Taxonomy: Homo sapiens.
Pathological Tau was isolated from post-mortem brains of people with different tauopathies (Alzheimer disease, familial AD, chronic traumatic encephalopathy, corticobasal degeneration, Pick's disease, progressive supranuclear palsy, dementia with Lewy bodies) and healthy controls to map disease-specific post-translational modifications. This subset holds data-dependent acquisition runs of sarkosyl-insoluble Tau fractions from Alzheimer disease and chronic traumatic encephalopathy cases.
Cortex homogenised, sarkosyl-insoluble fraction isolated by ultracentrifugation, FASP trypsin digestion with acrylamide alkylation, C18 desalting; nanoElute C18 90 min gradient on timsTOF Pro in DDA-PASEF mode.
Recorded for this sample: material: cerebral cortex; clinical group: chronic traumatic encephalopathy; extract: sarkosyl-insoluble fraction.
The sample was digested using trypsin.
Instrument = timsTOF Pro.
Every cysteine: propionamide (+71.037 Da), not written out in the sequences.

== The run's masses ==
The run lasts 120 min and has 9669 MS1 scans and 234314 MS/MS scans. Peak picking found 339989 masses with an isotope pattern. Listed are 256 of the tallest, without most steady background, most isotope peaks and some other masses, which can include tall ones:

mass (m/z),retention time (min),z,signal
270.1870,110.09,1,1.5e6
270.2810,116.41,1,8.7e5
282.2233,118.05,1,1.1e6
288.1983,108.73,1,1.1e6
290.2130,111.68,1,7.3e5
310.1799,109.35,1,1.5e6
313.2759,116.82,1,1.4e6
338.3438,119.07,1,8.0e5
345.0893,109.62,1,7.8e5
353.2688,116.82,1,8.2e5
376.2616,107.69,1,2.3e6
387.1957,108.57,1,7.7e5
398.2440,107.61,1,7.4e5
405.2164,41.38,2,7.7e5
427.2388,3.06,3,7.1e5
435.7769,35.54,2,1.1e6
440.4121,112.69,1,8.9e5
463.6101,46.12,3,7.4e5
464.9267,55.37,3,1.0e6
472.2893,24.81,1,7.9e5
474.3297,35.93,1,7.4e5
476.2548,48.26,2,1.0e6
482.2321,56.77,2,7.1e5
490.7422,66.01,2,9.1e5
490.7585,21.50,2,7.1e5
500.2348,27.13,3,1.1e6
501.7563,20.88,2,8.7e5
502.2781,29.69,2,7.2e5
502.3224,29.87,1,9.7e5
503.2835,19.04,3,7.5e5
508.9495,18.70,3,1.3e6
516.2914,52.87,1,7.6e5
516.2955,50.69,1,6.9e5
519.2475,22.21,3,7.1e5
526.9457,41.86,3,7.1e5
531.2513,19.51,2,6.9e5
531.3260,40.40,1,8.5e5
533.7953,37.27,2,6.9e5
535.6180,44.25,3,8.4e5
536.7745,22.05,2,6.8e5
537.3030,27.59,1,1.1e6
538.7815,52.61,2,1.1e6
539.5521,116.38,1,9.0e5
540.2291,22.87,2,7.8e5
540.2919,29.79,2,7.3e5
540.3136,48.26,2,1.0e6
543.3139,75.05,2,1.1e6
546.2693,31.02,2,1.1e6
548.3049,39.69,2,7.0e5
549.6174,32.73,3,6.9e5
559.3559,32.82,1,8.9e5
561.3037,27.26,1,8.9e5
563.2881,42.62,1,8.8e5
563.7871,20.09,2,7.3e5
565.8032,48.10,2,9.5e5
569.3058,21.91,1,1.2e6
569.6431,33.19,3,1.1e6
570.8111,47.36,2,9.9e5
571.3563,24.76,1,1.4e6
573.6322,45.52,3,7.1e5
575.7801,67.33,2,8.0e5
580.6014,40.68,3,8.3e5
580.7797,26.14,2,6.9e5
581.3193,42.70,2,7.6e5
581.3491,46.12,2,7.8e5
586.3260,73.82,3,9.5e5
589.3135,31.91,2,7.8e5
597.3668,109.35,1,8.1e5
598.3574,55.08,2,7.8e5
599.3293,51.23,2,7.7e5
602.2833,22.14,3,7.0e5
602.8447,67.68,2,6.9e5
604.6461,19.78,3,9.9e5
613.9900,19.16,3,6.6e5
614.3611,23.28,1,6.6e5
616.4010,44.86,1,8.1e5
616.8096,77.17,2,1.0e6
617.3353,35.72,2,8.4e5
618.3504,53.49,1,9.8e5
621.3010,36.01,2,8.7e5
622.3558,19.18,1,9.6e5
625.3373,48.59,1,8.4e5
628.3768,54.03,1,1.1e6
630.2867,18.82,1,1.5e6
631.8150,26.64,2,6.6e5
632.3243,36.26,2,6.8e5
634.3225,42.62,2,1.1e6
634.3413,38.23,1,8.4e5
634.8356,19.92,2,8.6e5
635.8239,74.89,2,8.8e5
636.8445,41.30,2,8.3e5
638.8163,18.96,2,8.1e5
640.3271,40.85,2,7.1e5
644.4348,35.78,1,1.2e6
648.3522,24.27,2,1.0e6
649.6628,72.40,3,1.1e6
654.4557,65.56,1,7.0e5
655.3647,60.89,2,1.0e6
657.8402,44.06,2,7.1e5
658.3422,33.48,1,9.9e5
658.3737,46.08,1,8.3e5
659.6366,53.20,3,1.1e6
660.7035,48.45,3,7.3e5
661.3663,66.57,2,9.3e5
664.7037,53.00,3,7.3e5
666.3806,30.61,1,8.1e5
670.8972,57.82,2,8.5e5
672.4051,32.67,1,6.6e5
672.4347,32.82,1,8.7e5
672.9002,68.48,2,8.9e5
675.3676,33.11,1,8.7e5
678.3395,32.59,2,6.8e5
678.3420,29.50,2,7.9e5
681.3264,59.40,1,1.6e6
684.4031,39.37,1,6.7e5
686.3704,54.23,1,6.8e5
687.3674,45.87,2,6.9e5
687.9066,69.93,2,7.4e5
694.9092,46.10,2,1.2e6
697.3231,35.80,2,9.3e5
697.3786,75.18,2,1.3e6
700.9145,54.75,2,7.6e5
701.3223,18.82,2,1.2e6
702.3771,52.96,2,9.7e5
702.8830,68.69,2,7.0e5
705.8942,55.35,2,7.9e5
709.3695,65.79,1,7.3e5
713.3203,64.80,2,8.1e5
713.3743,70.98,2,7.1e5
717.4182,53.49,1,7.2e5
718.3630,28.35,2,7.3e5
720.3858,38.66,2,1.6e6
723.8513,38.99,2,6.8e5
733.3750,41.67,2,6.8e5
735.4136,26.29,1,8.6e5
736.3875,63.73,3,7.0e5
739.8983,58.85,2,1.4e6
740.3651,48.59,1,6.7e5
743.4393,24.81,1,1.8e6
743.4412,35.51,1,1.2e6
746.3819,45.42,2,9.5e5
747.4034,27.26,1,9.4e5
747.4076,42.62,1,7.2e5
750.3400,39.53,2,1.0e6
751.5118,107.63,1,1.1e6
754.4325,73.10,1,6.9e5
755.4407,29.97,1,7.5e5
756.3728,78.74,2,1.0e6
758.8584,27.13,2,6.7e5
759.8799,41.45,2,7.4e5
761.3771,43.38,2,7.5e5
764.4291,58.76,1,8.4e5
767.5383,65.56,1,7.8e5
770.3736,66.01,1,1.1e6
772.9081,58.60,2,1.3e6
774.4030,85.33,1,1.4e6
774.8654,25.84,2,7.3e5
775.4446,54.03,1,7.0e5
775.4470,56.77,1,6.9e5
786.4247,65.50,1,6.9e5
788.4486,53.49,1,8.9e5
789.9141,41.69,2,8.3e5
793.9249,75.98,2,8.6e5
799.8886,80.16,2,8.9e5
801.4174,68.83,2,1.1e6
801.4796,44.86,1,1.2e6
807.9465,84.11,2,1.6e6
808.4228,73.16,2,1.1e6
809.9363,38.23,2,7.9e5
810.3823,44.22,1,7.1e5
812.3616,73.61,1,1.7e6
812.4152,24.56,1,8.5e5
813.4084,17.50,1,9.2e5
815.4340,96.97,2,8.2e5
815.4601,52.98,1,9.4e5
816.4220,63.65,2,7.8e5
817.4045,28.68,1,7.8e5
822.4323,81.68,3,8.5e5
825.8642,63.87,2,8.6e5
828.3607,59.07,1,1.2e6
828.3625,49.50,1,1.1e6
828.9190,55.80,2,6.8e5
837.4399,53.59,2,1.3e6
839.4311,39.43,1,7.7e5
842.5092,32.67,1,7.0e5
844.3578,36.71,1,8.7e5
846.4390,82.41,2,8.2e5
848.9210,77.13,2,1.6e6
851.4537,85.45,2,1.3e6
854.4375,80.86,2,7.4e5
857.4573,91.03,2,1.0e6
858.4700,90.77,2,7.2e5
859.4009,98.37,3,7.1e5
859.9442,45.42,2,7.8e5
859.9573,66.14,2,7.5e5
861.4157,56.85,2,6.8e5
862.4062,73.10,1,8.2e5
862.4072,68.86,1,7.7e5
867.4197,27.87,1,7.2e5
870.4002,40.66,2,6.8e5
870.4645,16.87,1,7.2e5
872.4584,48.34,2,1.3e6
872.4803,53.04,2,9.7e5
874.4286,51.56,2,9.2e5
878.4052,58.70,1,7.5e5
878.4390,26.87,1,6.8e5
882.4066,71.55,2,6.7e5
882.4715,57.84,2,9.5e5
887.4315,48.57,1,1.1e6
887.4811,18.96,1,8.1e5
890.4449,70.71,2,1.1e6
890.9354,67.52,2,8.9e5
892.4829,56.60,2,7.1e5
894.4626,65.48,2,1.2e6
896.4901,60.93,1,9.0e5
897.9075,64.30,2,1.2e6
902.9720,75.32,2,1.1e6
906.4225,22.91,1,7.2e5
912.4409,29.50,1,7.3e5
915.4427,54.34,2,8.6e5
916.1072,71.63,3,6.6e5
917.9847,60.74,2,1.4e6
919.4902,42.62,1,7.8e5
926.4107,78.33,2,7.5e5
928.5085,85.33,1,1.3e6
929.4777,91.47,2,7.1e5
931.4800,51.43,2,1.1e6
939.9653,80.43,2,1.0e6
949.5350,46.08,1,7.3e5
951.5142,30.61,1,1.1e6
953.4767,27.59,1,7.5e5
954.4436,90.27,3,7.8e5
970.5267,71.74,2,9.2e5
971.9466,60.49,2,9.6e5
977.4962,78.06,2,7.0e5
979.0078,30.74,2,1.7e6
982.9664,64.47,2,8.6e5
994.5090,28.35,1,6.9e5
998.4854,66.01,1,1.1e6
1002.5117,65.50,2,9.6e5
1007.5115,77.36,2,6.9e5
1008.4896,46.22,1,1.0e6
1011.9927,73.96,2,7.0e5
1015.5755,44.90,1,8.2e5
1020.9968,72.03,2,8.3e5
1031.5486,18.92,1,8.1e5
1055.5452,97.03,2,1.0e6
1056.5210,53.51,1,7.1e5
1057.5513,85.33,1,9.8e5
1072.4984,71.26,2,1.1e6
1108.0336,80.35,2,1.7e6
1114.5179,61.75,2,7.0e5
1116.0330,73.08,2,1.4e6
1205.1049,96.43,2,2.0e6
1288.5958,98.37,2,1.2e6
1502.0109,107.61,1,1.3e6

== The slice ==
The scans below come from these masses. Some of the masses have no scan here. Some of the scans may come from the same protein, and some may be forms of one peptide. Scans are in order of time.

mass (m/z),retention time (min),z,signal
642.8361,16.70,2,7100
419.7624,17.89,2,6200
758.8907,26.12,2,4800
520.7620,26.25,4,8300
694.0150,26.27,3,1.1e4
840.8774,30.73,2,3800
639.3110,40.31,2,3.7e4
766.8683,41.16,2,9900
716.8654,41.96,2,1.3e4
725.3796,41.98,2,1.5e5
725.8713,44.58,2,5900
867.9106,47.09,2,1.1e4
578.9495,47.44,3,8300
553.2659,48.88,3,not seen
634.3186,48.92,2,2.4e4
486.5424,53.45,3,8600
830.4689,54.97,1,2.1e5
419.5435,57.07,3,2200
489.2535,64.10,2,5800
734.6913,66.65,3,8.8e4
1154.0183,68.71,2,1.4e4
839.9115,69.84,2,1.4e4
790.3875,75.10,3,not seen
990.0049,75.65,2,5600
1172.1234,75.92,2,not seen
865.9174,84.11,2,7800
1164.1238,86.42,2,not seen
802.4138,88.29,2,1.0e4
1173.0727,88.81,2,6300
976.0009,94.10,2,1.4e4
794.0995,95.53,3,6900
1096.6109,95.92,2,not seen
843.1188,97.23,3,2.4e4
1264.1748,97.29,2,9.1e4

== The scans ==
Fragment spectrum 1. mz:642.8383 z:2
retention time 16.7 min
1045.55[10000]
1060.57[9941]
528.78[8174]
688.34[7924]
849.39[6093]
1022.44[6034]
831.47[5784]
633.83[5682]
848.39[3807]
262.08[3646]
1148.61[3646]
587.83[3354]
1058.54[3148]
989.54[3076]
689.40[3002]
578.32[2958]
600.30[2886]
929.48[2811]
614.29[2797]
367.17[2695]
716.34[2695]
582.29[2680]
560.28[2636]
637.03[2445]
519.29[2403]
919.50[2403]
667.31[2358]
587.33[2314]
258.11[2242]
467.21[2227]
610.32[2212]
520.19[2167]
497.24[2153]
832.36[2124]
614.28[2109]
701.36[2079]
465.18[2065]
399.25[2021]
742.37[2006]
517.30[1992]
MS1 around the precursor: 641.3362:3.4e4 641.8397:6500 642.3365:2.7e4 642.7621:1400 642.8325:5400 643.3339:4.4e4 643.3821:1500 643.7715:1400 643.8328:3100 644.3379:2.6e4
Match: HSAASAAAVAVSSR
Reliability: 0.99
Not ruled out: none
Source protein: Dedicator of cytokinesis protein 10 (DOCK10, Q96BY6)
Assigned peaks: 367.17 b4 | 519.29 y5 | 633.83 p-H2O^2 | 667.31 b8 | 689.40 y7 | 831.47 y9 | 989.54 y11 | 1060.57 y12

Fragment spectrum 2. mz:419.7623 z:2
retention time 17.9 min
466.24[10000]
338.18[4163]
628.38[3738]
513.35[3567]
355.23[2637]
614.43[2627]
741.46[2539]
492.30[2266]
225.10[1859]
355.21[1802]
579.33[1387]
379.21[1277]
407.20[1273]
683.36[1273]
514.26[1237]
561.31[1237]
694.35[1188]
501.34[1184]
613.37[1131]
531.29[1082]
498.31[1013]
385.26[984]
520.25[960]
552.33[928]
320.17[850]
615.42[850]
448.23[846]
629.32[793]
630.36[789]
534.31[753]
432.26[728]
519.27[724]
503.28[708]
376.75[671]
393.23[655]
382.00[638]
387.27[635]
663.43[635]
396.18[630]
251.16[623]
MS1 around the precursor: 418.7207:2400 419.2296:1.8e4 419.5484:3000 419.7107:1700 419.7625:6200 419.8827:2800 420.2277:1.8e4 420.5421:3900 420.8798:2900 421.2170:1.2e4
Match: SHLQLIK
Reliability: 0.90
Not ruled out: none
Source protein: Dedicator of cytokinesis protein 10 (DOCK10, Q96BY6)
Assigned peaks: 225.10 b2 | 320.17 b3-H2O | 338.18 b3 | 355.23 internal LQL | 448.23 b4-H2O | 466.24 b4 | 492.30 internal HLQL | 501.34 y4 | 561.31 b5-H2O | 579.33 b5 | 614.43 y5

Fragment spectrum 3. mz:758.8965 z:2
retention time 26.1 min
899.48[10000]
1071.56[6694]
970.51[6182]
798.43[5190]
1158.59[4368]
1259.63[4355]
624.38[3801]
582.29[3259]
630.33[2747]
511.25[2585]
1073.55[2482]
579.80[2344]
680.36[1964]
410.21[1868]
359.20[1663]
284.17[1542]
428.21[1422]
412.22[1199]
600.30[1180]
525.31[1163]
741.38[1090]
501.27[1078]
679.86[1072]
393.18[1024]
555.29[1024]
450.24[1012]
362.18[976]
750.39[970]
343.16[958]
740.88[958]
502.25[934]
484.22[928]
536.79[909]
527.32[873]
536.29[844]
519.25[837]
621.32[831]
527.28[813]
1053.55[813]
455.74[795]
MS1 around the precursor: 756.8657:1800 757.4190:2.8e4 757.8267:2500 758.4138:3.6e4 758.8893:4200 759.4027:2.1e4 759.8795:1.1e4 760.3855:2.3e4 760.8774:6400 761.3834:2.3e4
Match: GTVTSTATCVQLHK
Reliability: 0.99
Not ruled out: none
Source protein: Disco-interacting protein 2 homolog A (DIP2A, Q14689)
Assigned peaks: 284.17 y2 | 428.21 b5-H2O | 450.24 y7^2 | 525.31 y4 | 527.28 y9-H2O^2 | 579.80 y10^2 | 600.30 b7-H2O | 621.32 y11-H2O^2 | 624.38 y5 | 630.33 y11^2 | 679.86 y12^2 | 750.39 p-NH3^2 | 798.43 y6 | 899.48 y7 | 970.51 y8 | 1053.55 y9-H2O | 1071.56 y9 | 1158.59 y10 | 1259.63 y11

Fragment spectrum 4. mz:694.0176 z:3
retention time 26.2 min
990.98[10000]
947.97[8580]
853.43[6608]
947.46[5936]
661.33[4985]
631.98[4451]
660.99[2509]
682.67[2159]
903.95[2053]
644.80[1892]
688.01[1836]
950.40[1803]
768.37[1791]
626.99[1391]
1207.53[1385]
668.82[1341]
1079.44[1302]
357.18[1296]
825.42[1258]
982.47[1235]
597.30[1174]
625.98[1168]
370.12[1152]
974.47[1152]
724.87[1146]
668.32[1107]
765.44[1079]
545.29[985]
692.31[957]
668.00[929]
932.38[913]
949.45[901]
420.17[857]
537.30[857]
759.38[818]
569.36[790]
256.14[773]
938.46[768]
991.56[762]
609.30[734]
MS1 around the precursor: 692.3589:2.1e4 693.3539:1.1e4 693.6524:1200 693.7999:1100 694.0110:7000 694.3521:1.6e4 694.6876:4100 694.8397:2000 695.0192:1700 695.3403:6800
Match: VSSTGLSLKKEEEEEEASK
Reliability: 0.99
Not ruled out: none
Source protein: Alpha-internexin (INA, Q16352)
Assigned peaks: 357.18 b4-H2O | 545.29 b6 | 631.98 y17^3 | 660.99 y18^3 | 661.33 y18^3 13C | 668.32 y11^2 | 668.82 y11^2 13C | 688.01 p-H2O^3 | 692.31 y6 | 724.87 y12^2 | 759.38 b14^2 | 768.37 y13^2 | 853.43 y15^2 | 903.95 y16^2 | 932.38 y8-H2O | 938.46 y17-H2O^2 | 947.46 y17^2 | 947.97 y17^2 13C | 950.40 y8 | 982.47 y18-NH3^2 | 990.98 y18^2 | 1079.44 y9 | 1207.53 y10

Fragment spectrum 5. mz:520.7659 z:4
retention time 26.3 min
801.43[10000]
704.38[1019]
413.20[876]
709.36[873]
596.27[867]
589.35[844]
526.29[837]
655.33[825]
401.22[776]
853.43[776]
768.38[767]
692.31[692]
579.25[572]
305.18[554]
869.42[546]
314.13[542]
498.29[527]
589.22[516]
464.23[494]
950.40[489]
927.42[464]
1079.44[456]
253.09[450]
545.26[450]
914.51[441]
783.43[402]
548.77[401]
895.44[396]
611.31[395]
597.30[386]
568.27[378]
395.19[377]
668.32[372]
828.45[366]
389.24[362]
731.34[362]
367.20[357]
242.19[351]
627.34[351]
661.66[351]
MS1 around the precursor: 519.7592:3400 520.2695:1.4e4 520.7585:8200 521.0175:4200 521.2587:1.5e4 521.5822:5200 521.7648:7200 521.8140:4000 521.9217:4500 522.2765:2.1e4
The same neutral mass as scan 4, at another charge and at about the same time. Recurring here: scan 4's y6, y8, y9, y11^2, y13^2 and y15^2.
Match: VSSTGLSLKKEEEEEEASK
Reliability: 0.90
Not ruled out: none
Source protein: Alpha-internexin (INA, Q16352)
Assigned peaks: 305.18 y3 | 545.26 y5-H2O | 668.32 y11^2 | 692.31 y6 | 768.38 y13^2 | 853.43 y15^2 | 895.44 y16-NH3^2 | 950.40 y8 | 1079.44 y9

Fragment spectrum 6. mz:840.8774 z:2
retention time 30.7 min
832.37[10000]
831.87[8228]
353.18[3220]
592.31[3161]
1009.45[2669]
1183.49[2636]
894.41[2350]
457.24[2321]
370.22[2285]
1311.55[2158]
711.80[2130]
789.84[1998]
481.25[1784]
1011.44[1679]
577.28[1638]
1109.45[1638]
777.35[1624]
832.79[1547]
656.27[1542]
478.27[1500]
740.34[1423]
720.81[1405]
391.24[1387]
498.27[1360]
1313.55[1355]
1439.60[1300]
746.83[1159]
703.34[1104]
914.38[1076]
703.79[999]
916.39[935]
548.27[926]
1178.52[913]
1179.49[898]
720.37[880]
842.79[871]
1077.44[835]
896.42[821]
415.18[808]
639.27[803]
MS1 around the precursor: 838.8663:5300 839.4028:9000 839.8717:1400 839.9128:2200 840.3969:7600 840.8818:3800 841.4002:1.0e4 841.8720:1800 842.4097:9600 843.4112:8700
Match: QLQQCDCQNSLMK
Reliability: 0.99
Not ruled out: none
Source protein: Dedicator of cytokinesis protein 10 (DOCK10, Q96BY6)
Assigned peaks: 353.18 b3-NH3 | 370.22 b3 | 391.24 y3 | 478.27 y4 | 481.25 b4-NH3 | 498.27 b4 | 592.31 y5 | 656.27 y10^2 | 703.34 y6-NH3 | 711.80 y11-NH3^2 | 720.37 y6 | 831.87 p-H2O^2 | 832.37 p-NH3^2 | 894.41 y7 | 1009.45 y8 | 1183.49 y9 | 1311.55 y10 | 1439.60 y11

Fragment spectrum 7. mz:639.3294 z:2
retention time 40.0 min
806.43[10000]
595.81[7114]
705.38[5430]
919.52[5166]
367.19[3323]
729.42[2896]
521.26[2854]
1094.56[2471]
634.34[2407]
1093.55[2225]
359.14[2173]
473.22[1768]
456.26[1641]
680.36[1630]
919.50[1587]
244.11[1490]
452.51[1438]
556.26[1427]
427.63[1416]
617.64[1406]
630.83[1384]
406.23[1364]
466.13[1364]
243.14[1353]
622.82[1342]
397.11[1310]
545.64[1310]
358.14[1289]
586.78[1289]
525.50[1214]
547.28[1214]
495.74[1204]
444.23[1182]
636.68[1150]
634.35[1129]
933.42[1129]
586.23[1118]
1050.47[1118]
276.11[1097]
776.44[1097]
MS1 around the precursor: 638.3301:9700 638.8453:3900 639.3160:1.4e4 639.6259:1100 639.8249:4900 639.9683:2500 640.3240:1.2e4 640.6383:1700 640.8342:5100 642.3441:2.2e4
Match: SPCLTALDTTGK
Reliability: 0.99
Not ruled out: none
Source protein: Disco-interacting protein 2 homolog A (DIP2A, Q14689)
Assigned peaks: 359.14 b3 | 406.23 y4 | 521.26 y5 | 547.28 y10^2 | 595.81 y11^2 | 634.34 y6 | 705.38 y7 | 806.43 y8 | 919.52 y9 | 1093.55 y10 | 1094.56 y10 13C

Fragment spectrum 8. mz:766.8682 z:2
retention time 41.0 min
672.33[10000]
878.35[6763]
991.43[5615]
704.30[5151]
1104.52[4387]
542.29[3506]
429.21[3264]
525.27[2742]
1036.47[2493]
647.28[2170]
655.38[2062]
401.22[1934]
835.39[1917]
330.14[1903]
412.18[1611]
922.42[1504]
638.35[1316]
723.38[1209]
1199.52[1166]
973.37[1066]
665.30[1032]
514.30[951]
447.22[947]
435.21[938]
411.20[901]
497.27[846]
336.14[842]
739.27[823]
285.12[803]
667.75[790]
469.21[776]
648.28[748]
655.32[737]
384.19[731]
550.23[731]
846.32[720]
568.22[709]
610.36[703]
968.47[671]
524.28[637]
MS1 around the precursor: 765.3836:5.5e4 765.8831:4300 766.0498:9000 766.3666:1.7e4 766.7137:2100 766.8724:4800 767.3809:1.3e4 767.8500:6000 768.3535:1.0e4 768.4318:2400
Match: SGANVLICGPN[Deamidated]GCGK
Reliability: 0.98
Not ruled out: none
Source protein: ATP-binding cassette sub-family D member 3 (ABCD3, P28288)
Assigned peaks: 330.14 b4 | 401.22 internal LIC | 411.20 b5-H2O | 412.18 b5-NH3 | 429.21 b5 | 435.21 y4 | 514.30 a6 | 524.28 b6-H2O | 525.27 b6-NH3 | 542.29 b6 | 550.23 y5 | 638.35 b7-NH3 | 647.28 y6 | 655.38 b7 | 704.30 y7 | 878.35 y8 | 991.43 y9 | 1104.52 y10

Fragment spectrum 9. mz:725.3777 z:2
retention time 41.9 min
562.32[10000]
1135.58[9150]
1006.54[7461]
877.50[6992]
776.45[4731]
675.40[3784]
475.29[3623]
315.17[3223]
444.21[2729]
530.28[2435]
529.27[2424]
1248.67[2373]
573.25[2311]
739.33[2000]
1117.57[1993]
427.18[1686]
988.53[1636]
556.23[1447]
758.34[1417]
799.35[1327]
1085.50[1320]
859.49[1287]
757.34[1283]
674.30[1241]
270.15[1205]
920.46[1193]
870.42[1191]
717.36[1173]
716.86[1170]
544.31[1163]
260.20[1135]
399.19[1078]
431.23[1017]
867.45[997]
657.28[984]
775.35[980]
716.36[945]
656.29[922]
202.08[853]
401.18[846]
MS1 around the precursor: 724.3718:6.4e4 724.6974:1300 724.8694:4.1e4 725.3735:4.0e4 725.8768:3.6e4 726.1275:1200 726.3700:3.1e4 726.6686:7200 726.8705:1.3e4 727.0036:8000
Match: SNIEETTISSQKI
Reliability: 0.99
Not ruled out: none
Source protein: Alpha-internexin (INA, Q16352)
Assigned peaks: 202.08 b2 | 260.20 y2 | 315.17 b3 | 427.18 b4-NH3 | 431.23 internal SSQK | 444.21 b4 | 475.29 y4 | 544.31 y5-H2O | 556.23 b5-NH3 | 562.32 y5 | 573.25 b5 | 656.29 b6-H2O | 657.28 b6-NH3 | 674.30 b6 | 675.40 y6 | 716.36 p-H2O^2 | 716.86 p-NH3^2 | 717.36 p-NH3^2 13C | 757.34 b7-H2O | 775.35 b7 | 776.45 y7 | 859.49 y8-H2O | 870.42 b8-H2O | 877.50 y8 | 988.53 y9-H2O | 1006.54 y9 | 1117.57 y10-H2O | 1135.58 y10 | 1248.67 y11

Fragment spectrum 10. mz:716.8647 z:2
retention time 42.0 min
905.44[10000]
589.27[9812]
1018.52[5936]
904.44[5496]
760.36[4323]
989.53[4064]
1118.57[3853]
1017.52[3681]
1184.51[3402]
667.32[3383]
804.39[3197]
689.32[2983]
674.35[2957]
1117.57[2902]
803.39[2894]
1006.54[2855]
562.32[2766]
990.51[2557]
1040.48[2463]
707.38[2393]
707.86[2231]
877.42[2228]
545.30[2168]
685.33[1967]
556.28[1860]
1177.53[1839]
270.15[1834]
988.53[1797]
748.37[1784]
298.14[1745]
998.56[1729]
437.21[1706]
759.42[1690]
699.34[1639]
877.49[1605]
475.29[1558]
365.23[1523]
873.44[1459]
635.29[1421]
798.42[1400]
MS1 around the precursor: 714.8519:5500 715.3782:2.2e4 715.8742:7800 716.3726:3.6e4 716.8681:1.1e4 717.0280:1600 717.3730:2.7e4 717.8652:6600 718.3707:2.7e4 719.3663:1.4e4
Match: none found

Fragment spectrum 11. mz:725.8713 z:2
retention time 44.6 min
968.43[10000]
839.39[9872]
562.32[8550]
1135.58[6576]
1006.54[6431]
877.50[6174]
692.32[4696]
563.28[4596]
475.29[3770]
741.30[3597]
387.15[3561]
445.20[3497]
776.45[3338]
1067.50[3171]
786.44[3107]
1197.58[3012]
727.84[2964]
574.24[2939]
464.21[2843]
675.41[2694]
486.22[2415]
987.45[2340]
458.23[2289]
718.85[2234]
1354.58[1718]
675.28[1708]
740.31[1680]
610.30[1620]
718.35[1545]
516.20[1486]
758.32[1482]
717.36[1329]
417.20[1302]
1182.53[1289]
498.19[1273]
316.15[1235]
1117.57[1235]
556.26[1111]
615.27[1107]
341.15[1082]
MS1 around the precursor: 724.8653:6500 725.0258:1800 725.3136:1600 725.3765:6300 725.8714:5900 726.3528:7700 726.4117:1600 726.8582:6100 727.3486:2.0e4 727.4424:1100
Against scan 9, the neutral mass is about 0.99 Da heavier. Recurring here: scan 9's y4, y5, y6, y7, y8, y9 and y10. Moved by the same mass: scan 9's b3 to 316.15, b4 to 445.20, b5 to 574.24, b6 to 675.28.
Match: SN[Deamidated]IEETTISSQKI
Reliability: 0.95
Not ruled out: none
Source protein: Alpha-internexin (INA, Q16352)
Assigned peaks: 316.15 b3 | 417.20 a4 | 445.20 b4 | 475.29 y4 | 562.32 y5 | 574.24 b5 | 675.28 b6 | 675.41 y6 | 717.36 p-NH3^2 | 758.32 b7-H2O | 776.45 y7 | 877.50 y8 | 1006.54 y9 | 1117.57 y10-H2O | 1135.58 y10

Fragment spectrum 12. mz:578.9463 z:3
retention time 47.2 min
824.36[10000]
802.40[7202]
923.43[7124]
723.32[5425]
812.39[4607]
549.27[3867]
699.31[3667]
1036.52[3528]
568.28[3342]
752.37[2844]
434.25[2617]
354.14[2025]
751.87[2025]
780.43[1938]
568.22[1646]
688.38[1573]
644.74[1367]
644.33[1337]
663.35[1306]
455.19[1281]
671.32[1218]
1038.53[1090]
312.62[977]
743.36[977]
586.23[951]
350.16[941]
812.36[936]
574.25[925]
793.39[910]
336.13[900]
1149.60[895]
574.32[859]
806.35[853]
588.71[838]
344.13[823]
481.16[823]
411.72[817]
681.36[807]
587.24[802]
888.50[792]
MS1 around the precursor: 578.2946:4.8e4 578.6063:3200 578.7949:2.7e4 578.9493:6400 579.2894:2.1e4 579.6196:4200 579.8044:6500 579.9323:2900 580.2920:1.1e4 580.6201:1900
Match: MTESHLLVTCDCLK
Reliability: 0.99
Not ruled out: none
Source protein: DCC-interacting protein 13-alpha (APPL1, Q9UKG1)
Assigned peaks: 344.13 b3-H2O | 350.16 b6^2 | 434.25 y3 | 455.19 internal TESH | 549.27 y4 | 568.22 b5-H2O | 586.23 b5 | 671.32 a6 | 699.31 b6 | 723.32 y5 | 743.36 y12-NH3^2 | 751.87 y12^2 | 752.37 y12^2 13C | 793.39 y13-H2O^2 | 802.40 y13^2 | 806.35 y6-H2O | 812.39 b7 | 824.36 y6 | 923.43 y7 | 1036.52 y8 | 1149.60 y9

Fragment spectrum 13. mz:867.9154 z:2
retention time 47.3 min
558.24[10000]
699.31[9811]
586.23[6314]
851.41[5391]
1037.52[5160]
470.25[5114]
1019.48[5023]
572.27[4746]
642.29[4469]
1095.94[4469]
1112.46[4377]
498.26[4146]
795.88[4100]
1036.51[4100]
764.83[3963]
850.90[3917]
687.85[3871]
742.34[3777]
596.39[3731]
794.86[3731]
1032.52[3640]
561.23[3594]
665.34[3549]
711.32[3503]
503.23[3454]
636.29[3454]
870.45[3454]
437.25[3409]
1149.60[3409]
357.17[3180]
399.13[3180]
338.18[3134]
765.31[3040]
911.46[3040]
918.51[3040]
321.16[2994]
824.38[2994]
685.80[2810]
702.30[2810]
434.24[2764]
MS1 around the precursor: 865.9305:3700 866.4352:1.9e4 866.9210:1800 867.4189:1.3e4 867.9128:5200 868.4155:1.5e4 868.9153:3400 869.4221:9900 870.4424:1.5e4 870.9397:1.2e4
Same neutral mass as scan 12, at another charge and at about the same time. Shared peaks include scan 12's b5, b6, y3, y6, y8 and y9.
Match: MTESHLLVTCDCLK
Reliability: 0.90
Not ruled out: none
Source protein: DCC-interacting protein 13-alpha (APPL1, Q9UKG1)
Assigned peaks: 338.18 internal SHL | 434.24 y3 | 558.24 a5 | 586.23 b5 | 642.29 b11-H2O^2 | 699.31 b6 | 794.86 b13^2 | 824.38 y6 | 911.46 b8 | 1019.48 y8-NH3 | 1036.51 y8 | 1037.52 y8 13C | 1149.60 y9

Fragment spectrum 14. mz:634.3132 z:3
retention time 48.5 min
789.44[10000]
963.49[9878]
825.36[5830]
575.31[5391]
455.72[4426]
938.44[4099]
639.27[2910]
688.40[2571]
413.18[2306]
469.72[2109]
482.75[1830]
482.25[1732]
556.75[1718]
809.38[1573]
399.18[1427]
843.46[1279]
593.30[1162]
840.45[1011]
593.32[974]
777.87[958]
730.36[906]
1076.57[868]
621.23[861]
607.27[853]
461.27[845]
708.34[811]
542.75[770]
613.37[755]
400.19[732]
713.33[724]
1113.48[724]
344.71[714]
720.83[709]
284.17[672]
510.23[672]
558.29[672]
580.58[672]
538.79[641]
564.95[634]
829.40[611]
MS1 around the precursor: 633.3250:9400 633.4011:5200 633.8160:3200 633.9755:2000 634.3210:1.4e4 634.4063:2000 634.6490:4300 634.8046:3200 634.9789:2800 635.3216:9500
Match: KDHEEWICTINNISK
Reliability: 0.99
Not ruled out: none
Source protein: DCC-interacting protein 13-alpha (APPL1, Q9UKG1)
Assigned peaks: 413.18 b6^2 | 461.27 y4 | 469.72 b7^2 | 482.25 y8^2 | 482.75 y8^2 13C | 510.23 b4 | 538.79 y9^2 | 556.75 b8^2 | 558.29 y5-NH3 | 575.31 y5 | 607.27 b9^2 | 639.27 b5 | 688.40 y6 | 720.83 b11^2 | 777.87 b12^2 | 789.44 y7 | 825.36 b6 | 829.40 y13^2 | 938.44 b7 | 963.49 y8 | 1076.57 y9

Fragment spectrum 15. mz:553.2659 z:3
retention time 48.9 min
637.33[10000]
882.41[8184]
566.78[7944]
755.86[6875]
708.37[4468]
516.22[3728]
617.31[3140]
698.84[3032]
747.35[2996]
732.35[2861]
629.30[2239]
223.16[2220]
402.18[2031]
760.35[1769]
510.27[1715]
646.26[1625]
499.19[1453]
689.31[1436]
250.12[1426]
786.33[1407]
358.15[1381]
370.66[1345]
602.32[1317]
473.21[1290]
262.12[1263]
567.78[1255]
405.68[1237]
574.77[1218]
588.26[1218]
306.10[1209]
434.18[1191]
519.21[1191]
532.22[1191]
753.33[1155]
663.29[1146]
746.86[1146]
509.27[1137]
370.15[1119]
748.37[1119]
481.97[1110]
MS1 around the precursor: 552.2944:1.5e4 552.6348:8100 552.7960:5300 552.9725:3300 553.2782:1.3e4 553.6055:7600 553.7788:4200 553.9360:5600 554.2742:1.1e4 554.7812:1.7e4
Match: FNYTHICAGASAFGK
Reliability: 0.99
Not ruled out: none
Source protein: Electron transfer flavoprotein subunit alpha, mitochondrial (ETFA, P13804)
Assigned peaks: 262.12 b2 | 402.18 internal YTH | 509.27 y5 | 516.22 internal NYTH | 566.78 y11^2 | 617.31 y12^2 | 637.33 y7 | 646.26 b5-NH3 | 663.29 b5 | 698.84 y13^2 | 708.37 y8 | 746.86 y14-H2O^2 | 747.35 y14-NH3^2 | 755.86 y14^2 | 882.41 y9

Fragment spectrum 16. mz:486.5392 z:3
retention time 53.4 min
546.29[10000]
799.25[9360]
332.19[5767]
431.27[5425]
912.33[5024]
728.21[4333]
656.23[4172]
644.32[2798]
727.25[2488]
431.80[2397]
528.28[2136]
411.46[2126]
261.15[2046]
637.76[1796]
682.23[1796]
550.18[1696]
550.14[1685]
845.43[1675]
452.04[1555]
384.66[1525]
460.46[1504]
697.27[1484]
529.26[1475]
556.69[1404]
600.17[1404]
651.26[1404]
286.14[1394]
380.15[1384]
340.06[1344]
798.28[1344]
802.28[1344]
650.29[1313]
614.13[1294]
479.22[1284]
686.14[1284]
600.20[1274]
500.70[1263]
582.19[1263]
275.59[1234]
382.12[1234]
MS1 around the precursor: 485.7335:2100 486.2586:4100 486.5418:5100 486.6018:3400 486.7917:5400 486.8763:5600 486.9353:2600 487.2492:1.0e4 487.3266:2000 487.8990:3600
Match: LAPDYDALDVANK with an iron(III) ion in place of three protons (+52.911 Da) (unlocalised)
Reliability: 0.90
Not ruled out: none
Source protein: Large ribosomal subunit protein uL23 (RPL23A, P62750)
Assigned peaks: 261.15 y2 | 286.14 internal DVA | 332.19 y3 | 431.27 y4 | 528.28 y5-H2O | 529.26 y5-NH3 | 546.29 y5 | 728.21 b6 | 799.25 b7 | 845.43 y8 | 912.33 b8

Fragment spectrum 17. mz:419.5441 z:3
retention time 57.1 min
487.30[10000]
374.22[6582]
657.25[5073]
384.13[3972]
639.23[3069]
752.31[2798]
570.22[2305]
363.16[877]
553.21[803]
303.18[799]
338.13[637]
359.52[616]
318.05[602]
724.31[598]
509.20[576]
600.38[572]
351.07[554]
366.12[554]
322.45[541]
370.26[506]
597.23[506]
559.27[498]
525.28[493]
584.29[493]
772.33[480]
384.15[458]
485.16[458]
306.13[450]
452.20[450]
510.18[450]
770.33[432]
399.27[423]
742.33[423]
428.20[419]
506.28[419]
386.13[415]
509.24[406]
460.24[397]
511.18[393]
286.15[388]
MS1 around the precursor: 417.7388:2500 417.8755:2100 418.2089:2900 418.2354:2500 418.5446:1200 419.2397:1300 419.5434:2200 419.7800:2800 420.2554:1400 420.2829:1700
Match: DMHWSLLAQR
Reliability: 0.99
Not ruled out: none
Source protein: Disco-interacting protein 2 homolog A (DIP2A, Q14689)
Assigned peaks: 286.15 y2-NH3 | 303.18 y2 | 366.12 b3-H2O | 374.22 y3 | 384.13 b3 | 487.30 y4 | 570.22 b4 | 600.38 y5 | 639.23 b5-H2O | 657.25 b5 | 752.31 b6-H2O | 770.33 b6

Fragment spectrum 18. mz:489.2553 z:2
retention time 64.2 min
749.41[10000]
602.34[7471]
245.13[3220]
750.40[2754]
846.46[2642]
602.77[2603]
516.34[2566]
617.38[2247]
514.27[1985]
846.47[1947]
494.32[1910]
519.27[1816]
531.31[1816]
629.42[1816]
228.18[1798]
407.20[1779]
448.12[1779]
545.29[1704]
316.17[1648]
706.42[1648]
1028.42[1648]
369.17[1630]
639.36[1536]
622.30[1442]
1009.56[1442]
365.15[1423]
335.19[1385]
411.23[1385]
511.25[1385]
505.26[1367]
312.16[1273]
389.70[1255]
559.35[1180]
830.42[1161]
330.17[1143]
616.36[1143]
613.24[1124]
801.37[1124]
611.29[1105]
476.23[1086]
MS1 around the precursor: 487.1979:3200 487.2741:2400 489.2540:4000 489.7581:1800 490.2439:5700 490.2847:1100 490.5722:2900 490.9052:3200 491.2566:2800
Match: MPFAWAVR
Reliability: 0.85
Not ruled out: none
Source protein: Dedicator of cytokinesis protein 10 (DOCK10, Q96BY6)
Assigned peaks: 316.17 internal PFA | 476.23 internal FAWA | 531.31 y4 | 602.34 y5 | 749.41 y6 | 846.46 y7

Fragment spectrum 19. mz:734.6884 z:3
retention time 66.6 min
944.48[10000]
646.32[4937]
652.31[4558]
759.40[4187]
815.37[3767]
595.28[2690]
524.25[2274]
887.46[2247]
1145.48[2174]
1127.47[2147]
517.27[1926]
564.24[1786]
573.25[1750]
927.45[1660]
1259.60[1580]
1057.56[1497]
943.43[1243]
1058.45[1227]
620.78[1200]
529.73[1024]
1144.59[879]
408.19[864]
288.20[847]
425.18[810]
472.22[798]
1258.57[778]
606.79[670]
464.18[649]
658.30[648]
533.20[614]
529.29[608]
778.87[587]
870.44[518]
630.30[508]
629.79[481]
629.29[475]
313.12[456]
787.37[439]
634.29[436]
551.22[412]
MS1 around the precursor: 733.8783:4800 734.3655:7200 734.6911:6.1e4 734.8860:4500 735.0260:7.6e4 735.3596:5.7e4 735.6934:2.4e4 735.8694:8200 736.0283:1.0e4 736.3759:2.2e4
Match: HSAEVAGYQDSIGQLENDLR
Reliability: 0.99
Not ruled out: none
Source protein: Alpha-internexin (INA, Q16352)
Assigned peaks: 288.20 y2 | 408.19 b8^2 | 425.18 b4 | 464.18 internal GYQD | 472.22 b9^2 | 517.27 y4 | 524.25 b5 | 529.29 y9^2 | 529.73 b10^2 | 564.24 b11-H2O^2 | 573.25 b11^2 | 595.28 b6 | 620.78 b12-H2O^2 | 629.29 y5-NH3 | 629.79 b12^2 | 634.29 b7-H2O | 646.32 y5 | 652.31 b7 | 658.30 b13^2 | 759.40 y6 | 778.87 b15^2 | 787.37 a8 | 815.37 b8 | 870.44 y7-NH3 | 887.46 y7 | 927.45 y8-NH3 | 943.43 b9 | 944.48 y8 | 1057.56 y9 | 1058.45 b10 | 1127.47 b11-H2O | 1144.59 y10 | 1145.48 b11 | 1258.57 b12

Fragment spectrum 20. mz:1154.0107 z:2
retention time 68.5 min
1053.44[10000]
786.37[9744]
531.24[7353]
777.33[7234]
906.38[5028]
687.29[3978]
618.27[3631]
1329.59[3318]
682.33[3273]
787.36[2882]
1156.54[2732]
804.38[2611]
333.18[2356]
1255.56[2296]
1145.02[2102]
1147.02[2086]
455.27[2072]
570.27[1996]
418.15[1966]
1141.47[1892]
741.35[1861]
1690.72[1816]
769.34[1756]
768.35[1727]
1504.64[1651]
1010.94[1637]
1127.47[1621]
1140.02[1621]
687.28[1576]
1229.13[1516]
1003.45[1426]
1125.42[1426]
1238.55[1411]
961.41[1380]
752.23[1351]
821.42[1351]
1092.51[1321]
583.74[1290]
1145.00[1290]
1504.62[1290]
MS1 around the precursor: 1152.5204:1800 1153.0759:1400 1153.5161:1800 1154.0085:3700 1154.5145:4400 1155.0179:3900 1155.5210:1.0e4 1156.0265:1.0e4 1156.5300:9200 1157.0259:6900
Match: SESNLSSVCYIFESNNEGEK
Reliability: 0.99
Not ruled out: none
Source protein: DCC-interacting protein 13-alpha (APPL1, Q9UKG1)
Assigned peaks: 333.18 y3 | 418.15 b4 | 531.24 b5 | 618.27 b6 | 687.29 b7-H2O | 777.33 y7 | 786.37 b8-H2O | 787.36 b8-NH3 | 804.38 b8 | 906.38 y8 | 961.41 b9-NH3 | 1053.44 y9 | 1141.47 b10 | 1145.00 p-H2O^2 | 1329.59 y11

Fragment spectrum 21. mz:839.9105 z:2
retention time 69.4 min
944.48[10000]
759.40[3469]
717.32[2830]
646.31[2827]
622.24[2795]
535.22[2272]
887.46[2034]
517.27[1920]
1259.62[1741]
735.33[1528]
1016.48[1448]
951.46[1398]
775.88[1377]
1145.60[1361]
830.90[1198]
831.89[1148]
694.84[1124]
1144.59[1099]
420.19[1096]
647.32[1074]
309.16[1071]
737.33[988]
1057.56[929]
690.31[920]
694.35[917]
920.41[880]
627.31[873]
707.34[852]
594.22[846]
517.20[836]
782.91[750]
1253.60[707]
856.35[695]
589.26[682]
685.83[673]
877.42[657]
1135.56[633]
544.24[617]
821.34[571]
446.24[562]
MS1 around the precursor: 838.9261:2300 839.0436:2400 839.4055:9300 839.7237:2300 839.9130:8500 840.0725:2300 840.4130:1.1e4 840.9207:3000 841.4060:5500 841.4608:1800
Against scan 19, this peptide measures about 523.24 Da lighter. Shared peaks include scan 19's y4, y5, y6, y7, y8, y9 and y10. Moved by the same mass: scan 19's b9 to 420.19 (b4 here), b10 to 535.22 (b5 here), b11 to 622.24 (b6 here), b12 to 735.33 (b7 here).
Match: AGYQDSIGQLENDLR
Reliability: 0.99
Not ruled out: none
Source protein: Alpha-internexin (INA, Q16352)
Assigned peaks: 420.19 b4 | 517.20 b5-H2O | 517.27 y4 | 535.22 b5 | 622.24 b6 | 646.31 y5 | 685.83 y12-NH3^2 | 694.35 y12^2 | 707.34 a7 | 717.32 b7-H2O | 735.33 b7 | 759.40 y6 | 775.88 y13^2 | 830.90 p-H2O^2 | 887.46 y7 | 920.41 b9 | 944.48 y8 | 1016.48 b10-NH3 | 1057.56 y9 | 1144.59 y10 | 1259.62 y11

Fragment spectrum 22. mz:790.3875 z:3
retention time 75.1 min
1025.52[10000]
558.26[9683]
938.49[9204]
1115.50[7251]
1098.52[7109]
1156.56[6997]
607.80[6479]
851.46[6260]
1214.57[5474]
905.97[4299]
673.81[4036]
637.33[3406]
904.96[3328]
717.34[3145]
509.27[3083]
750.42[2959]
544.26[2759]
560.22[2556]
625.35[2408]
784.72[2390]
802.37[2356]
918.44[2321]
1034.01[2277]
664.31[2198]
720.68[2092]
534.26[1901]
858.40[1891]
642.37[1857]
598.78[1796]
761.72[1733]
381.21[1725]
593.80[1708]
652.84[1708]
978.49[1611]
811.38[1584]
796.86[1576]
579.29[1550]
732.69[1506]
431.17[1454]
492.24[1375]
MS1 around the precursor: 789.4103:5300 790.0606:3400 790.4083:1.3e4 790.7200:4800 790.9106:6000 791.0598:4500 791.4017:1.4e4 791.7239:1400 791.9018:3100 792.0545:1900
Match: [Gln->pyro-Glu]-QRFPLGGDDEVM[Oxidation]SSTLQQFSK
Reliability: 0.90
Not ruled out: none
Source protein: DCC-interacting protein 13-alpha (APPL1, Q9UKG1)
Assigned peaks: 381.21 y3 | 492.24 y4-NH3 | 509.27 y4 | 625.35 b5 | 637.33 y5 | 750.42 y6 | 851.46 y7 | 938.49 y8 | 1025.52 y9

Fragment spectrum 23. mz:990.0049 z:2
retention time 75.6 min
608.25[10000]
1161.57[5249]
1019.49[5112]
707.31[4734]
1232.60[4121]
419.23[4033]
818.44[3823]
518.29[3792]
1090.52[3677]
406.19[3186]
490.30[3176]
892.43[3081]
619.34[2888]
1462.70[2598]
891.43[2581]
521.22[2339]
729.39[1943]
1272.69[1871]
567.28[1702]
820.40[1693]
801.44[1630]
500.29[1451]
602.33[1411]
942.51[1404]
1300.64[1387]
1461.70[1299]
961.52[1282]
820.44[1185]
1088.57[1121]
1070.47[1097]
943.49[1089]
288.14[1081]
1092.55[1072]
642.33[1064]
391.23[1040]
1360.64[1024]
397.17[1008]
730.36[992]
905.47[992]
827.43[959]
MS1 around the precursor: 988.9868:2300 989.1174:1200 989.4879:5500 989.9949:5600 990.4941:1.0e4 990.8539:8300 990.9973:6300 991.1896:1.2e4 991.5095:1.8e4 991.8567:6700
Match: GTFLVTQAAAQALVSN[Deamidated]GCR
Reliability: 0.98
Not ruled out: none
Source protein: (3R)-3-hydroxyacyl-CoA dehydrogenase (HSD17B8, Q92506)
Assigned peaks: 288.14 b3-H2O | 391.23 a4 | 406.19 y3 | 419.23 b4 | 490.30 a5 | 500.29 b5-H2O | 518.29 b5 | 521.22 y4 | 608.25 y5 | 619.34 b6 | 707.31 y6 | 729.39 b7-H2O | 818.44 b8 | 820.40 y7 | 891.43 y8 | 942.51 b10-H2O | 943.49 b10-NH3 | 1019.49 y9 | 1088.57 b11 | 1090.52 y10 | 1161.57 y11 | 1232.60 y12 | 1272.69 b13 | 1360.64 y13 | 1461.70 y14

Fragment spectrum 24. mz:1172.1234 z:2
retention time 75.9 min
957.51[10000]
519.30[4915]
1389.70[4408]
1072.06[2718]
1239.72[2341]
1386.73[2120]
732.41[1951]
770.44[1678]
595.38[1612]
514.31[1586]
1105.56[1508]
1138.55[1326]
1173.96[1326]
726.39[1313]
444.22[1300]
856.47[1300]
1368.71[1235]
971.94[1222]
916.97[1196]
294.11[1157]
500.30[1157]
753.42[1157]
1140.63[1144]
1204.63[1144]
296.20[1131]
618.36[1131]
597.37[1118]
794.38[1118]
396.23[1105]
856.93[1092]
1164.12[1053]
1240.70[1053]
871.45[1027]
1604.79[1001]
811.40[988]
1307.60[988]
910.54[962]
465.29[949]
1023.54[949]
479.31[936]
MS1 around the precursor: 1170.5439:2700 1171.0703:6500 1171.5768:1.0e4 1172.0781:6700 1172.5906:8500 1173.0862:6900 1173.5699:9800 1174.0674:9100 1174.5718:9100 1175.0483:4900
Match: LSVLTVQDVGQVM[Oxidation]PGANVCVVK
Reliability: 0.90
Not ruled out: none
Source protein: Disco-interacting protein 2 homolog A (DIP2A, Q14689)
Assigned peaks: 519.30 y4 | 595.38 b6-H2O | 618.36 y5 | 732.41 y6 | 856.47 b8 | 856.93 y16-H2O^2 | 957.51 y9 | 1072.06 y20^2 | 1140.63 b11 | 1239.72 b12 | 1368.71 b13-H2O | 1386.73 b13

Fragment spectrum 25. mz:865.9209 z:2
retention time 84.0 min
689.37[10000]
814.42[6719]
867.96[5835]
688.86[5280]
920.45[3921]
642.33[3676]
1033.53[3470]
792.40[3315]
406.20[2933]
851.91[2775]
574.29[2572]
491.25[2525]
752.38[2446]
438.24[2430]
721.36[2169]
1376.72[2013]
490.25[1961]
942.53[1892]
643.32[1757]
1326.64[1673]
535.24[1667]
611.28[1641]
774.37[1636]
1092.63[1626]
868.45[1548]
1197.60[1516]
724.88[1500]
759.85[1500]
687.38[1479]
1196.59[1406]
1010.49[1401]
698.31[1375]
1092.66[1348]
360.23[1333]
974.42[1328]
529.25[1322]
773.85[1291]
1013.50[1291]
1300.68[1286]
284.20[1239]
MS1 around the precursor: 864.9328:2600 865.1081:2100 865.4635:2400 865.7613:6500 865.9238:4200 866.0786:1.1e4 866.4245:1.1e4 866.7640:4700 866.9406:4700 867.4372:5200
Match: LYEEYLQAFTYYK
Reliability: 0.99
Not ruled out: none
Source protein: ATP-binding cassette sub-family D member 3 (ABCD3, P28288)
Assigned peaks: 406.20 b3 | 535.24 b4 | 574.29 y4 | 698.31 b5 | 721.36 y5 | 792.40 y6 | 920.45 y7 | 1010.49 b8 | 1033.53 y8 | 1196.59 y9 | 1197.60 y9 13C

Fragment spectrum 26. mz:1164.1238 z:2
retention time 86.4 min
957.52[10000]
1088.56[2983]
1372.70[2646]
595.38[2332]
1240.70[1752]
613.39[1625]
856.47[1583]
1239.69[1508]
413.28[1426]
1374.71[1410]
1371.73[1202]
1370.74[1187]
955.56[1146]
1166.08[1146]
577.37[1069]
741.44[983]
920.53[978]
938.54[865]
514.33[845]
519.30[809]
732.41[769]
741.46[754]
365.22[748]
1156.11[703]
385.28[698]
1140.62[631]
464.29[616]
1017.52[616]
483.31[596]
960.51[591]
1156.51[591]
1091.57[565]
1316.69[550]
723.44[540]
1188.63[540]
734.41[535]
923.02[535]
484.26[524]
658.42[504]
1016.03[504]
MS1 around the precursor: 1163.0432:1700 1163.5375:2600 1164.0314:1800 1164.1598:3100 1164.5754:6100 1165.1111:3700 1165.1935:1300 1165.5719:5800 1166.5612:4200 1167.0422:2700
Against scan 24, this peptide measures about 16.00 Da lighter. The peaks in common include scan 24's b8, b11, b12, y4, y6 and y9. Shifted by that mass: scan 24's b13 to 1370.74.
Match: LSVLTVQDVGQVMPGANVCVVK
Reliability: 0.99
Not ruled out: none
Source protein: Disco-interacting protein 2 homolog A (DIP2A, Q14689)
Assigned peaks: 385.28 a4 | 413.28 b4 | 514.33 b5 | 519.30 y4 | 595.38 b6-H2O | 613.39 b6 | 723.44 b7-H2O | 732.41 y6 | 741.44 b7 | 856.47 b8 | 938.54 b9-NH3 | 955.56 b9 | 957.52 y9 | 1088.56 y10 | 1140.62 b11 | 1239.69 b12 | 1240.70 b12 13C | 1370.74 b13 | 1371.73 b13 13C | 1372.70 y13

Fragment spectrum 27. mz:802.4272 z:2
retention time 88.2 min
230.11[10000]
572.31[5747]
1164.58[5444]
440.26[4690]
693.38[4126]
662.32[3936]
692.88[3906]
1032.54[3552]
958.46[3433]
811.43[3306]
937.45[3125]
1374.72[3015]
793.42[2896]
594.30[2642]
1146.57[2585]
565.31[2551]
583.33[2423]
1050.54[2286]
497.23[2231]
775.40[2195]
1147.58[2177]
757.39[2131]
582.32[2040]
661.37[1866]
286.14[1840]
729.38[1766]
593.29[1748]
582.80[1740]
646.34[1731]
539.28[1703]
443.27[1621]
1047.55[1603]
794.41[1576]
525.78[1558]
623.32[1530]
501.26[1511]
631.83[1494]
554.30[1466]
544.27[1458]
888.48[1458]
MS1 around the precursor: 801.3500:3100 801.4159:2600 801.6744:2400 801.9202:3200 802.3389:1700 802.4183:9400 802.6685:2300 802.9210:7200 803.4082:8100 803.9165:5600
Match: FSTSGLSISGLNPLPN
Reliability: 0.90
Not ruled out: none
Source protein: Alpha-internexin (INA, Q16352)
Assigned peaks: 230.11 y2 | 440.26 y4 | 554.30 y5 | 593.29 b6 | 662.32 b7-H2O | 775.40 b8-H2O | 793.42 b8 | 794.41 y8-NH3 | 811.43 y8 | 937.45 b10 | 1032.54 b11-H2O | 1050.54 b11 | 1146.57 b12-H2O | 1147.58 b12-NH3 | 1164.58 b12 | 1374.72 b14

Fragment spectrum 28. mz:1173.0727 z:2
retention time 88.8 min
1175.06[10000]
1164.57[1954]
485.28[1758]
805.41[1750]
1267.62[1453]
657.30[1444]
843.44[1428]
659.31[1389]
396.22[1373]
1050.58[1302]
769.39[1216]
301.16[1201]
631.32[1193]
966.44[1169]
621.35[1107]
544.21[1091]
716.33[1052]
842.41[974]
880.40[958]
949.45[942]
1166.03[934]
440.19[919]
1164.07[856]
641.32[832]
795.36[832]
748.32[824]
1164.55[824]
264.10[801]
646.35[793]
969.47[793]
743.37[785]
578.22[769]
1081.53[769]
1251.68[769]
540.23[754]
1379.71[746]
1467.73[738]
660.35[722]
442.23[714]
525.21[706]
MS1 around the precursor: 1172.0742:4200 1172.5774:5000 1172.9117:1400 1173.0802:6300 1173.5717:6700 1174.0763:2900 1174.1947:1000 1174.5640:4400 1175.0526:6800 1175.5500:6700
Match: ALTQACGYSEAETLTNVLDFK
Reliability: 0.90
Not ruled out: none
Source protein: Disco-interacting protein 2 homolog A (DIP2A, Q14689)
Assigned peaks: 396.22 b4-H2O | 442.23 internal NVLD | 485.28 b5 | 621.35 y5 | 631.32 a6 | 641.32 b6-H2O | 659.31 b6 | 716.33 b7 | 966.44 b9 | 1050.58 y9 | 1164.07 p-H2O^2 | 1164.55 p-NH3^2 | 1164.57 p-H2O^2 13C | 1379.71 y12

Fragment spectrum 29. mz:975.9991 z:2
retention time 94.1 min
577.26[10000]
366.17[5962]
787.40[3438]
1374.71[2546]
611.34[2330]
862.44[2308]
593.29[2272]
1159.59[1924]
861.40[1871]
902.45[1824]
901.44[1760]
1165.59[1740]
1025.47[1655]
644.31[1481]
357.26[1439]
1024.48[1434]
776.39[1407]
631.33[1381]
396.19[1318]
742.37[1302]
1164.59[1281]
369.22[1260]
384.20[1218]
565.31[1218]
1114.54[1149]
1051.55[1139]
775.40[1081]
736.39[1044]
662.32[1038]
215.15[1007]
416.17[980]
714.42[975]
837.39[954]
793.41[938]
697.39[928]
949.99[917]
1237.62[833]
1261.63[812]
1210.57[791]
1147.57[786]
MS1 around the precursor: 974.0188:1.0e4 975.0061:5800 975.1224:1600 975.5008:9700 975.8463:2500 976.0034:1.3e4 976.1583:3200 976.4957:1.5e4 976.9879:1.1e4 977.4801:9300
Compared with scan 27, the neutral mass is about 347.14 Da heavier. The peaks in common include scan 27's b6, b8, b12 and b14. Moved by the same mass: that scan's y2 to 577.26 (y5 here), y4 to 787.40 (y7 here), y5 to 901.44 (y8 here).
Match: FSTSGLSISGLNPLPNPSY
Reliability: 0.90
Not ruled out: none
Source protein: Alpha-internexin (INA, Q16352)
Assigned peaks: 366.17 y3 | 396.19 internal PNPS | 577.26 y5 | 593.29 b6 | 662.32 b7-H2O | 775.40 b8-H2O | 787.40 y7 | 793.41 b8 | 862.44 b9-H2O | 901.44 y8 | 1147.57 b12-NH3 | 1164.59 b12 | 1165.59 b12 13C | 1261.63 b13 | 1374.71 b14

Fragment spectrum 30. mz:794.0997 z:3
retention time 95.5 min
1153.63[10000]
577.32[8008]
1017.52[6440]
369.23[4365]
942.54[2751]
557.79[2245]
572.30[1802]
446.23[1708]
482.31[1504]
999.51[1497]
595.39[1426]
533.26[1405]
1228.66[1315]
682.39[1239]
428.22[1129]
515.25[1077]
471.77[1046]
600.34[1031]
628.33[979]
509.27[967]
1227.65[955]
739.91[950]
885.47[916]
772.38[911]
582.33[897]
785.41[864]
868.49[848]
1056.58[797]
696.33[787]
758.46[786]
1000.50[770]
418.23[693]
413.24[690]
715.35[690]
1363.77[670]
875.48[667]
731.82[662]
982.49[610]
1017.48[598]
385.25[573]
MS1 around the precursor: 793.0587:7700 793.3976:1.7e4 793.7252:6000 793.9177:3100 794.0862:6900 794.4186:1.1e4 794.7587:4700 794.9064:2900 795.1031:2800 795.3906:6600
Match: STSGLSISGLNPLPNPSYLLPPR
Reliability: 0.90
Not ruled out: none
Source protein: Alpha-internexin (INA, Q16352)
Assigned peaks: 369.23 y3 | 418.23 a5 | 428.22 b5-H2O | 446.23 b5 | 471.77 y8^2 | 482.31 y4 | 515.25 b6-H2O | 533.26 b6 | 577.32 y10^2 | 595.39 y5 | 628.33 b7-H2O | 682.39 y12^2 | 715.35 b8-H2O | 758.46 y6 | 772.38 b9-H2O | 885.47 b10-H2O | 942.54 y8 | 999.51 b11-H2O | 1000.50 b11-NH3 | 1017.52 b11 | 1056.58 y9 | 1153.63 y10 | 1227.65 b13 | 1228.66 b13 13C | 1363.77 y12

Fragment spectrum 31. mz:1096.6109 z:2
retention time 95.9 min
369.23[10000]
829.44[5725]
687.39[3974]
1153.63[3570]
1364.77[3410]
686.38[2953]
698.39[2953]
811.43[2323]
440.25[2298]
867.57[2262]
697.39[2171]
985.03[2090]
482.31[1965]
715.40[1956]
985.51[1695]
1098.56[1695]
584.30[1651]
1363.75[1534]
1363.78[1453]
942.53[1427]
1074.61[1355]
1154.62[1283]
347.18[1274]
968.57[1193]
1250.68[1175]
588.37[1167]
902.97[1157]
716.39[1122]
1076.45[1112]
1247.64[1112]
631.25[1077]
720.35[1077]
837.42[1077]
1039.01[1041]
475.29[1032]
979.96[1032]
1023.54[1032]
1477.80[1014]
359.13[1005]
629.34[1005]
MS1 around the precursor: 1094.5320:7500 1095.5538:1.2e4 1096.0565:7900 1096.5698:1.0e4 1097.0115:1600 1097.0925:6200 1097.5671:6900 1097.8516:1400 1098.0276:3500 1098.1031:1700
Against scan 30, the neutral mass is about 188.07 Da lighter. Recurring here: scan 30's y3, y4, y8, y10 and y12. Moved by the same mass: that scan's b11 to 829.44 (b9 here).
Match: SGLSISGLNPLPNPSYLLPPR
Reliability: 0.90
Not ruled out: none
Source protein: Alpha-internexin (INA, Q16352)
Assigned peaks: 369.23 y3 | 440.25 b5-H2O | 482.31 y4 | 584.30 b7-H2O | 697.39 b8-H2O | 715.40 b8 | 811.43 b9-H2O | 829.44 b9 | 942.53 y8 | 1153.63 y10 | 1250.68 b13 | 1363.78 y12 | 1477.80 y13

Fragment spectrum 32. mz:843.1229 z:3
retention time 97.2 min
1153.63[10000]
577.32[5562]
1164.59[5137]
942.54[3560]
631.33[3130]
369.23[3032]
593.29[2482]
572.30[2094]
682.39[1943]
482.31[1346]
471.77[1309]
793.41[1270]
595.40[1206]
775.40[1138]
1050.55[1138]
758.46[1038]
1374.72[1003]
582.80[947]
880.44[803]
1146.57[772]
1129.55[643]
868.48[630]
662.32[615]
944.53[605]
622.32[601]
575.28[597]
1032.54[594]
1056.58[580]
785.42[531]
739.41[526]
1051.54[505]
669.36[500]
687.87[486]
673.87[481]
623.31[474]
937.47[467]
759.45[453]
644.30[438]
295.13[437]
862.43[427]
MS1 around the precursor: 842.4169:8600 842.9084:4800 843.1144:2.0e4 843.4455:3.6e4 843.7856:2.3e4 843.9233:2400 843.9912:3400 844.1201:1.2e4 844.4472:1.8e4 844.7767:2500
Against scan 30, the neutral mass is about 147.07 Da heavier. Shared peaks include scan 30's y5, y6, y8, y8^2, y9, y10, y10^2 and y12^2. Moved by the same mass: that scan's b5 to 593.29 (b6 here), b11 to 1164.59 (b12 here), b13 to 1374.72 (b14 here).
Match: FSTSGLSISGLNPLPNPSYLLPPR
Reliability: 0.99
Not ruled out: none
Source protein: Alpha-internexin (INA, Q16352)
Assigned peaks: 369.23 y3 | 471.77 y8^2 | 482.31 y4 | 575.28 b6-H2O | 577.32 y10^2 | 593.29 b6 | 595.40 y5 | 662.32 b7-H2O | 673.87 y12-NH3^2 | 682.39 y12^2 | 739.41 y13^2 | 758.46 y6 | 775.40 b8-H2O | 793.41 b8 | 862.43 b9-H2O | 880.44 b9 | 937.47 b10 | 942.54 y8 | 1032.54 b11-H2O | 1050.55 b11 | 1056.58 y9 | 1146.57 b12-H2O | 1153.63 y10 | 1164.59 b12 | 1374.72 b14

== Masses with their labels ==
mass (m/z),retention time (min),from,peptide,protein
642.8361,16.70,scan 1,HSAASAAAVAVSSR,DOCK10
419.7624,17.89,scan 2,SHLQLIK,DOCK10
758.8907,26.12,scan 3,GTVTSTATCVQLHK,DIP2A
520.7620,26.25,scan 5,VSSTGLSLKKEEEEEEASK,INA
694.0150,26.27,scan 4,VSSTGLSLKKEEEEEEASK,INA
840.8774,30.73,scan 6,QLQQCDCQNSLMK,DOCK10
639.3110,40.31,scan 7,SPCLTALDTTGK,DIP2A
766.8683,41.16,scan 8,SGANVLICGPN[Deamidated]GCGK,ABCD3
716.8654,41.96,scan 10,unknown,-
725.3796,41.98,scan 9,SNIEETTISSQKI,INA
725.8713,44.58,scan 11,SN[Deamidated]IEETTISSQKI,INA
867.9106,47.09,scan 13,MTESHLLVTCDCLK,APPL1
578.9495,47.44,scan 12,MTESHLLVTCDCLK,APPL1
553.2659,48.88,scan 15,FNYTHICAGASAFGK,ETFA
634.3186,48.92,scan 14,KDHEEWICTINNISK,APPL1
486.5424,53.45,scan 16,"LAPDYDALDVANK, carrying an iron(III) ion in place of three protons (+52.911 Da) at an undetermined site",RPL23A
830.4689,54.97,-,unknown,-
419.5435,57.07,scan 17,DMHWSLLAQR,DIP2A
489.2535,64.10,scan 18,MPFAWAVR,DOCK10
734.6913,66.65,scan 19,HSAEVAGYQDSIGQLENDLR,INA
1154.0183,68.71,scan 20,SESNLSSVCYIFESNNEGEK,APPL1
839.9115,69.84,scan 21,AGYQDSIGQLENDLR,INA
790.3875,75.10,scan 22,[Gln->pyro-Glu]-QRFPLGGDDEVM[Oxidation]SSTLQQFSK,APPL1
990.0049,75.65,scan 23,GTFLVTQAAAQALVSN[Deamidated]GCR,HSD17B8
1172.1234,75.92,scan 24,LSVLTVQDVGQVM[Oxidation]PGANVCVVK,DIP2A
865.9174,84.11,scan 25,LYEEYLQAFTYYK,ABCD3
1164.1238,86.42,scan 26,LSVLTVQDVGQVMPGANVCVVK,DIP2A
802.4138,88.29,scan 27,FSTSGLSISGLNPLPN,INA
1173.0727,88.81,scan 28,ALTQACGYSEAETLTNVLDFK,DIP2A
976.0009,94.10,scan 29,FSTSGLSISGLNPLPNPSY,INA
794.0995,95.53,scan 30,STSGLSISGLNPLPNPSYLLPPR,INA
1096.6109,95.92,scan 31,SGLSISGLNPLPNPSYLLPPR,INA
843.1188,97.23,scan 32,FSTSGLSISGLNPLPNPSYLLPPR,INA
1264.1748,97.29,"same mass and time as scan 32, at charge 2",FSTSGLSISGLNPLPNPSYLLPPR,INA

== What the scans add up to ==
- Scans 1, 2, 6 and 18: 4 peptides of Dedicator of cytokinesis protein 10 (DOCK10, Q96BY6). These scans cover residues 24-37, 555-562, 1504-1516 and 1606-1612 of its 2186 residues.
- Scans 3, 7, 17, 24, 26 and 28: 5 peptides of Disco-interacting protein 2 homolog A (DIP2A, Q14689). These scans cover residues 349-360, 538-558, 610-619, 711-732 and 1011-1024 of its 1571 residues.
- Scans 4, 5, 9, 11, 19, 21, 27, 29, 30, 31 and 32: 9 peptides of Alpha-internexin (INA, Q16352). These scans cover residues 347-366, 407-430, 439-457 and 487-499 of its 499 residues.
- Scans 8 and 25: 2 peptides of ATP-binding cassette sub-family D member 3 (ABCD3, P28288). These scans cover residues 162-174 and 465-479 of its 659 residues.
- Scans 12, 13, 14, 20 and 22: 4 peptides of DCC-interacting protein 13-alpha (APPL1, Q9UKG1). These scans cover residues 71-91, 361-375, 540-553 and 595-614 of its 709 residues.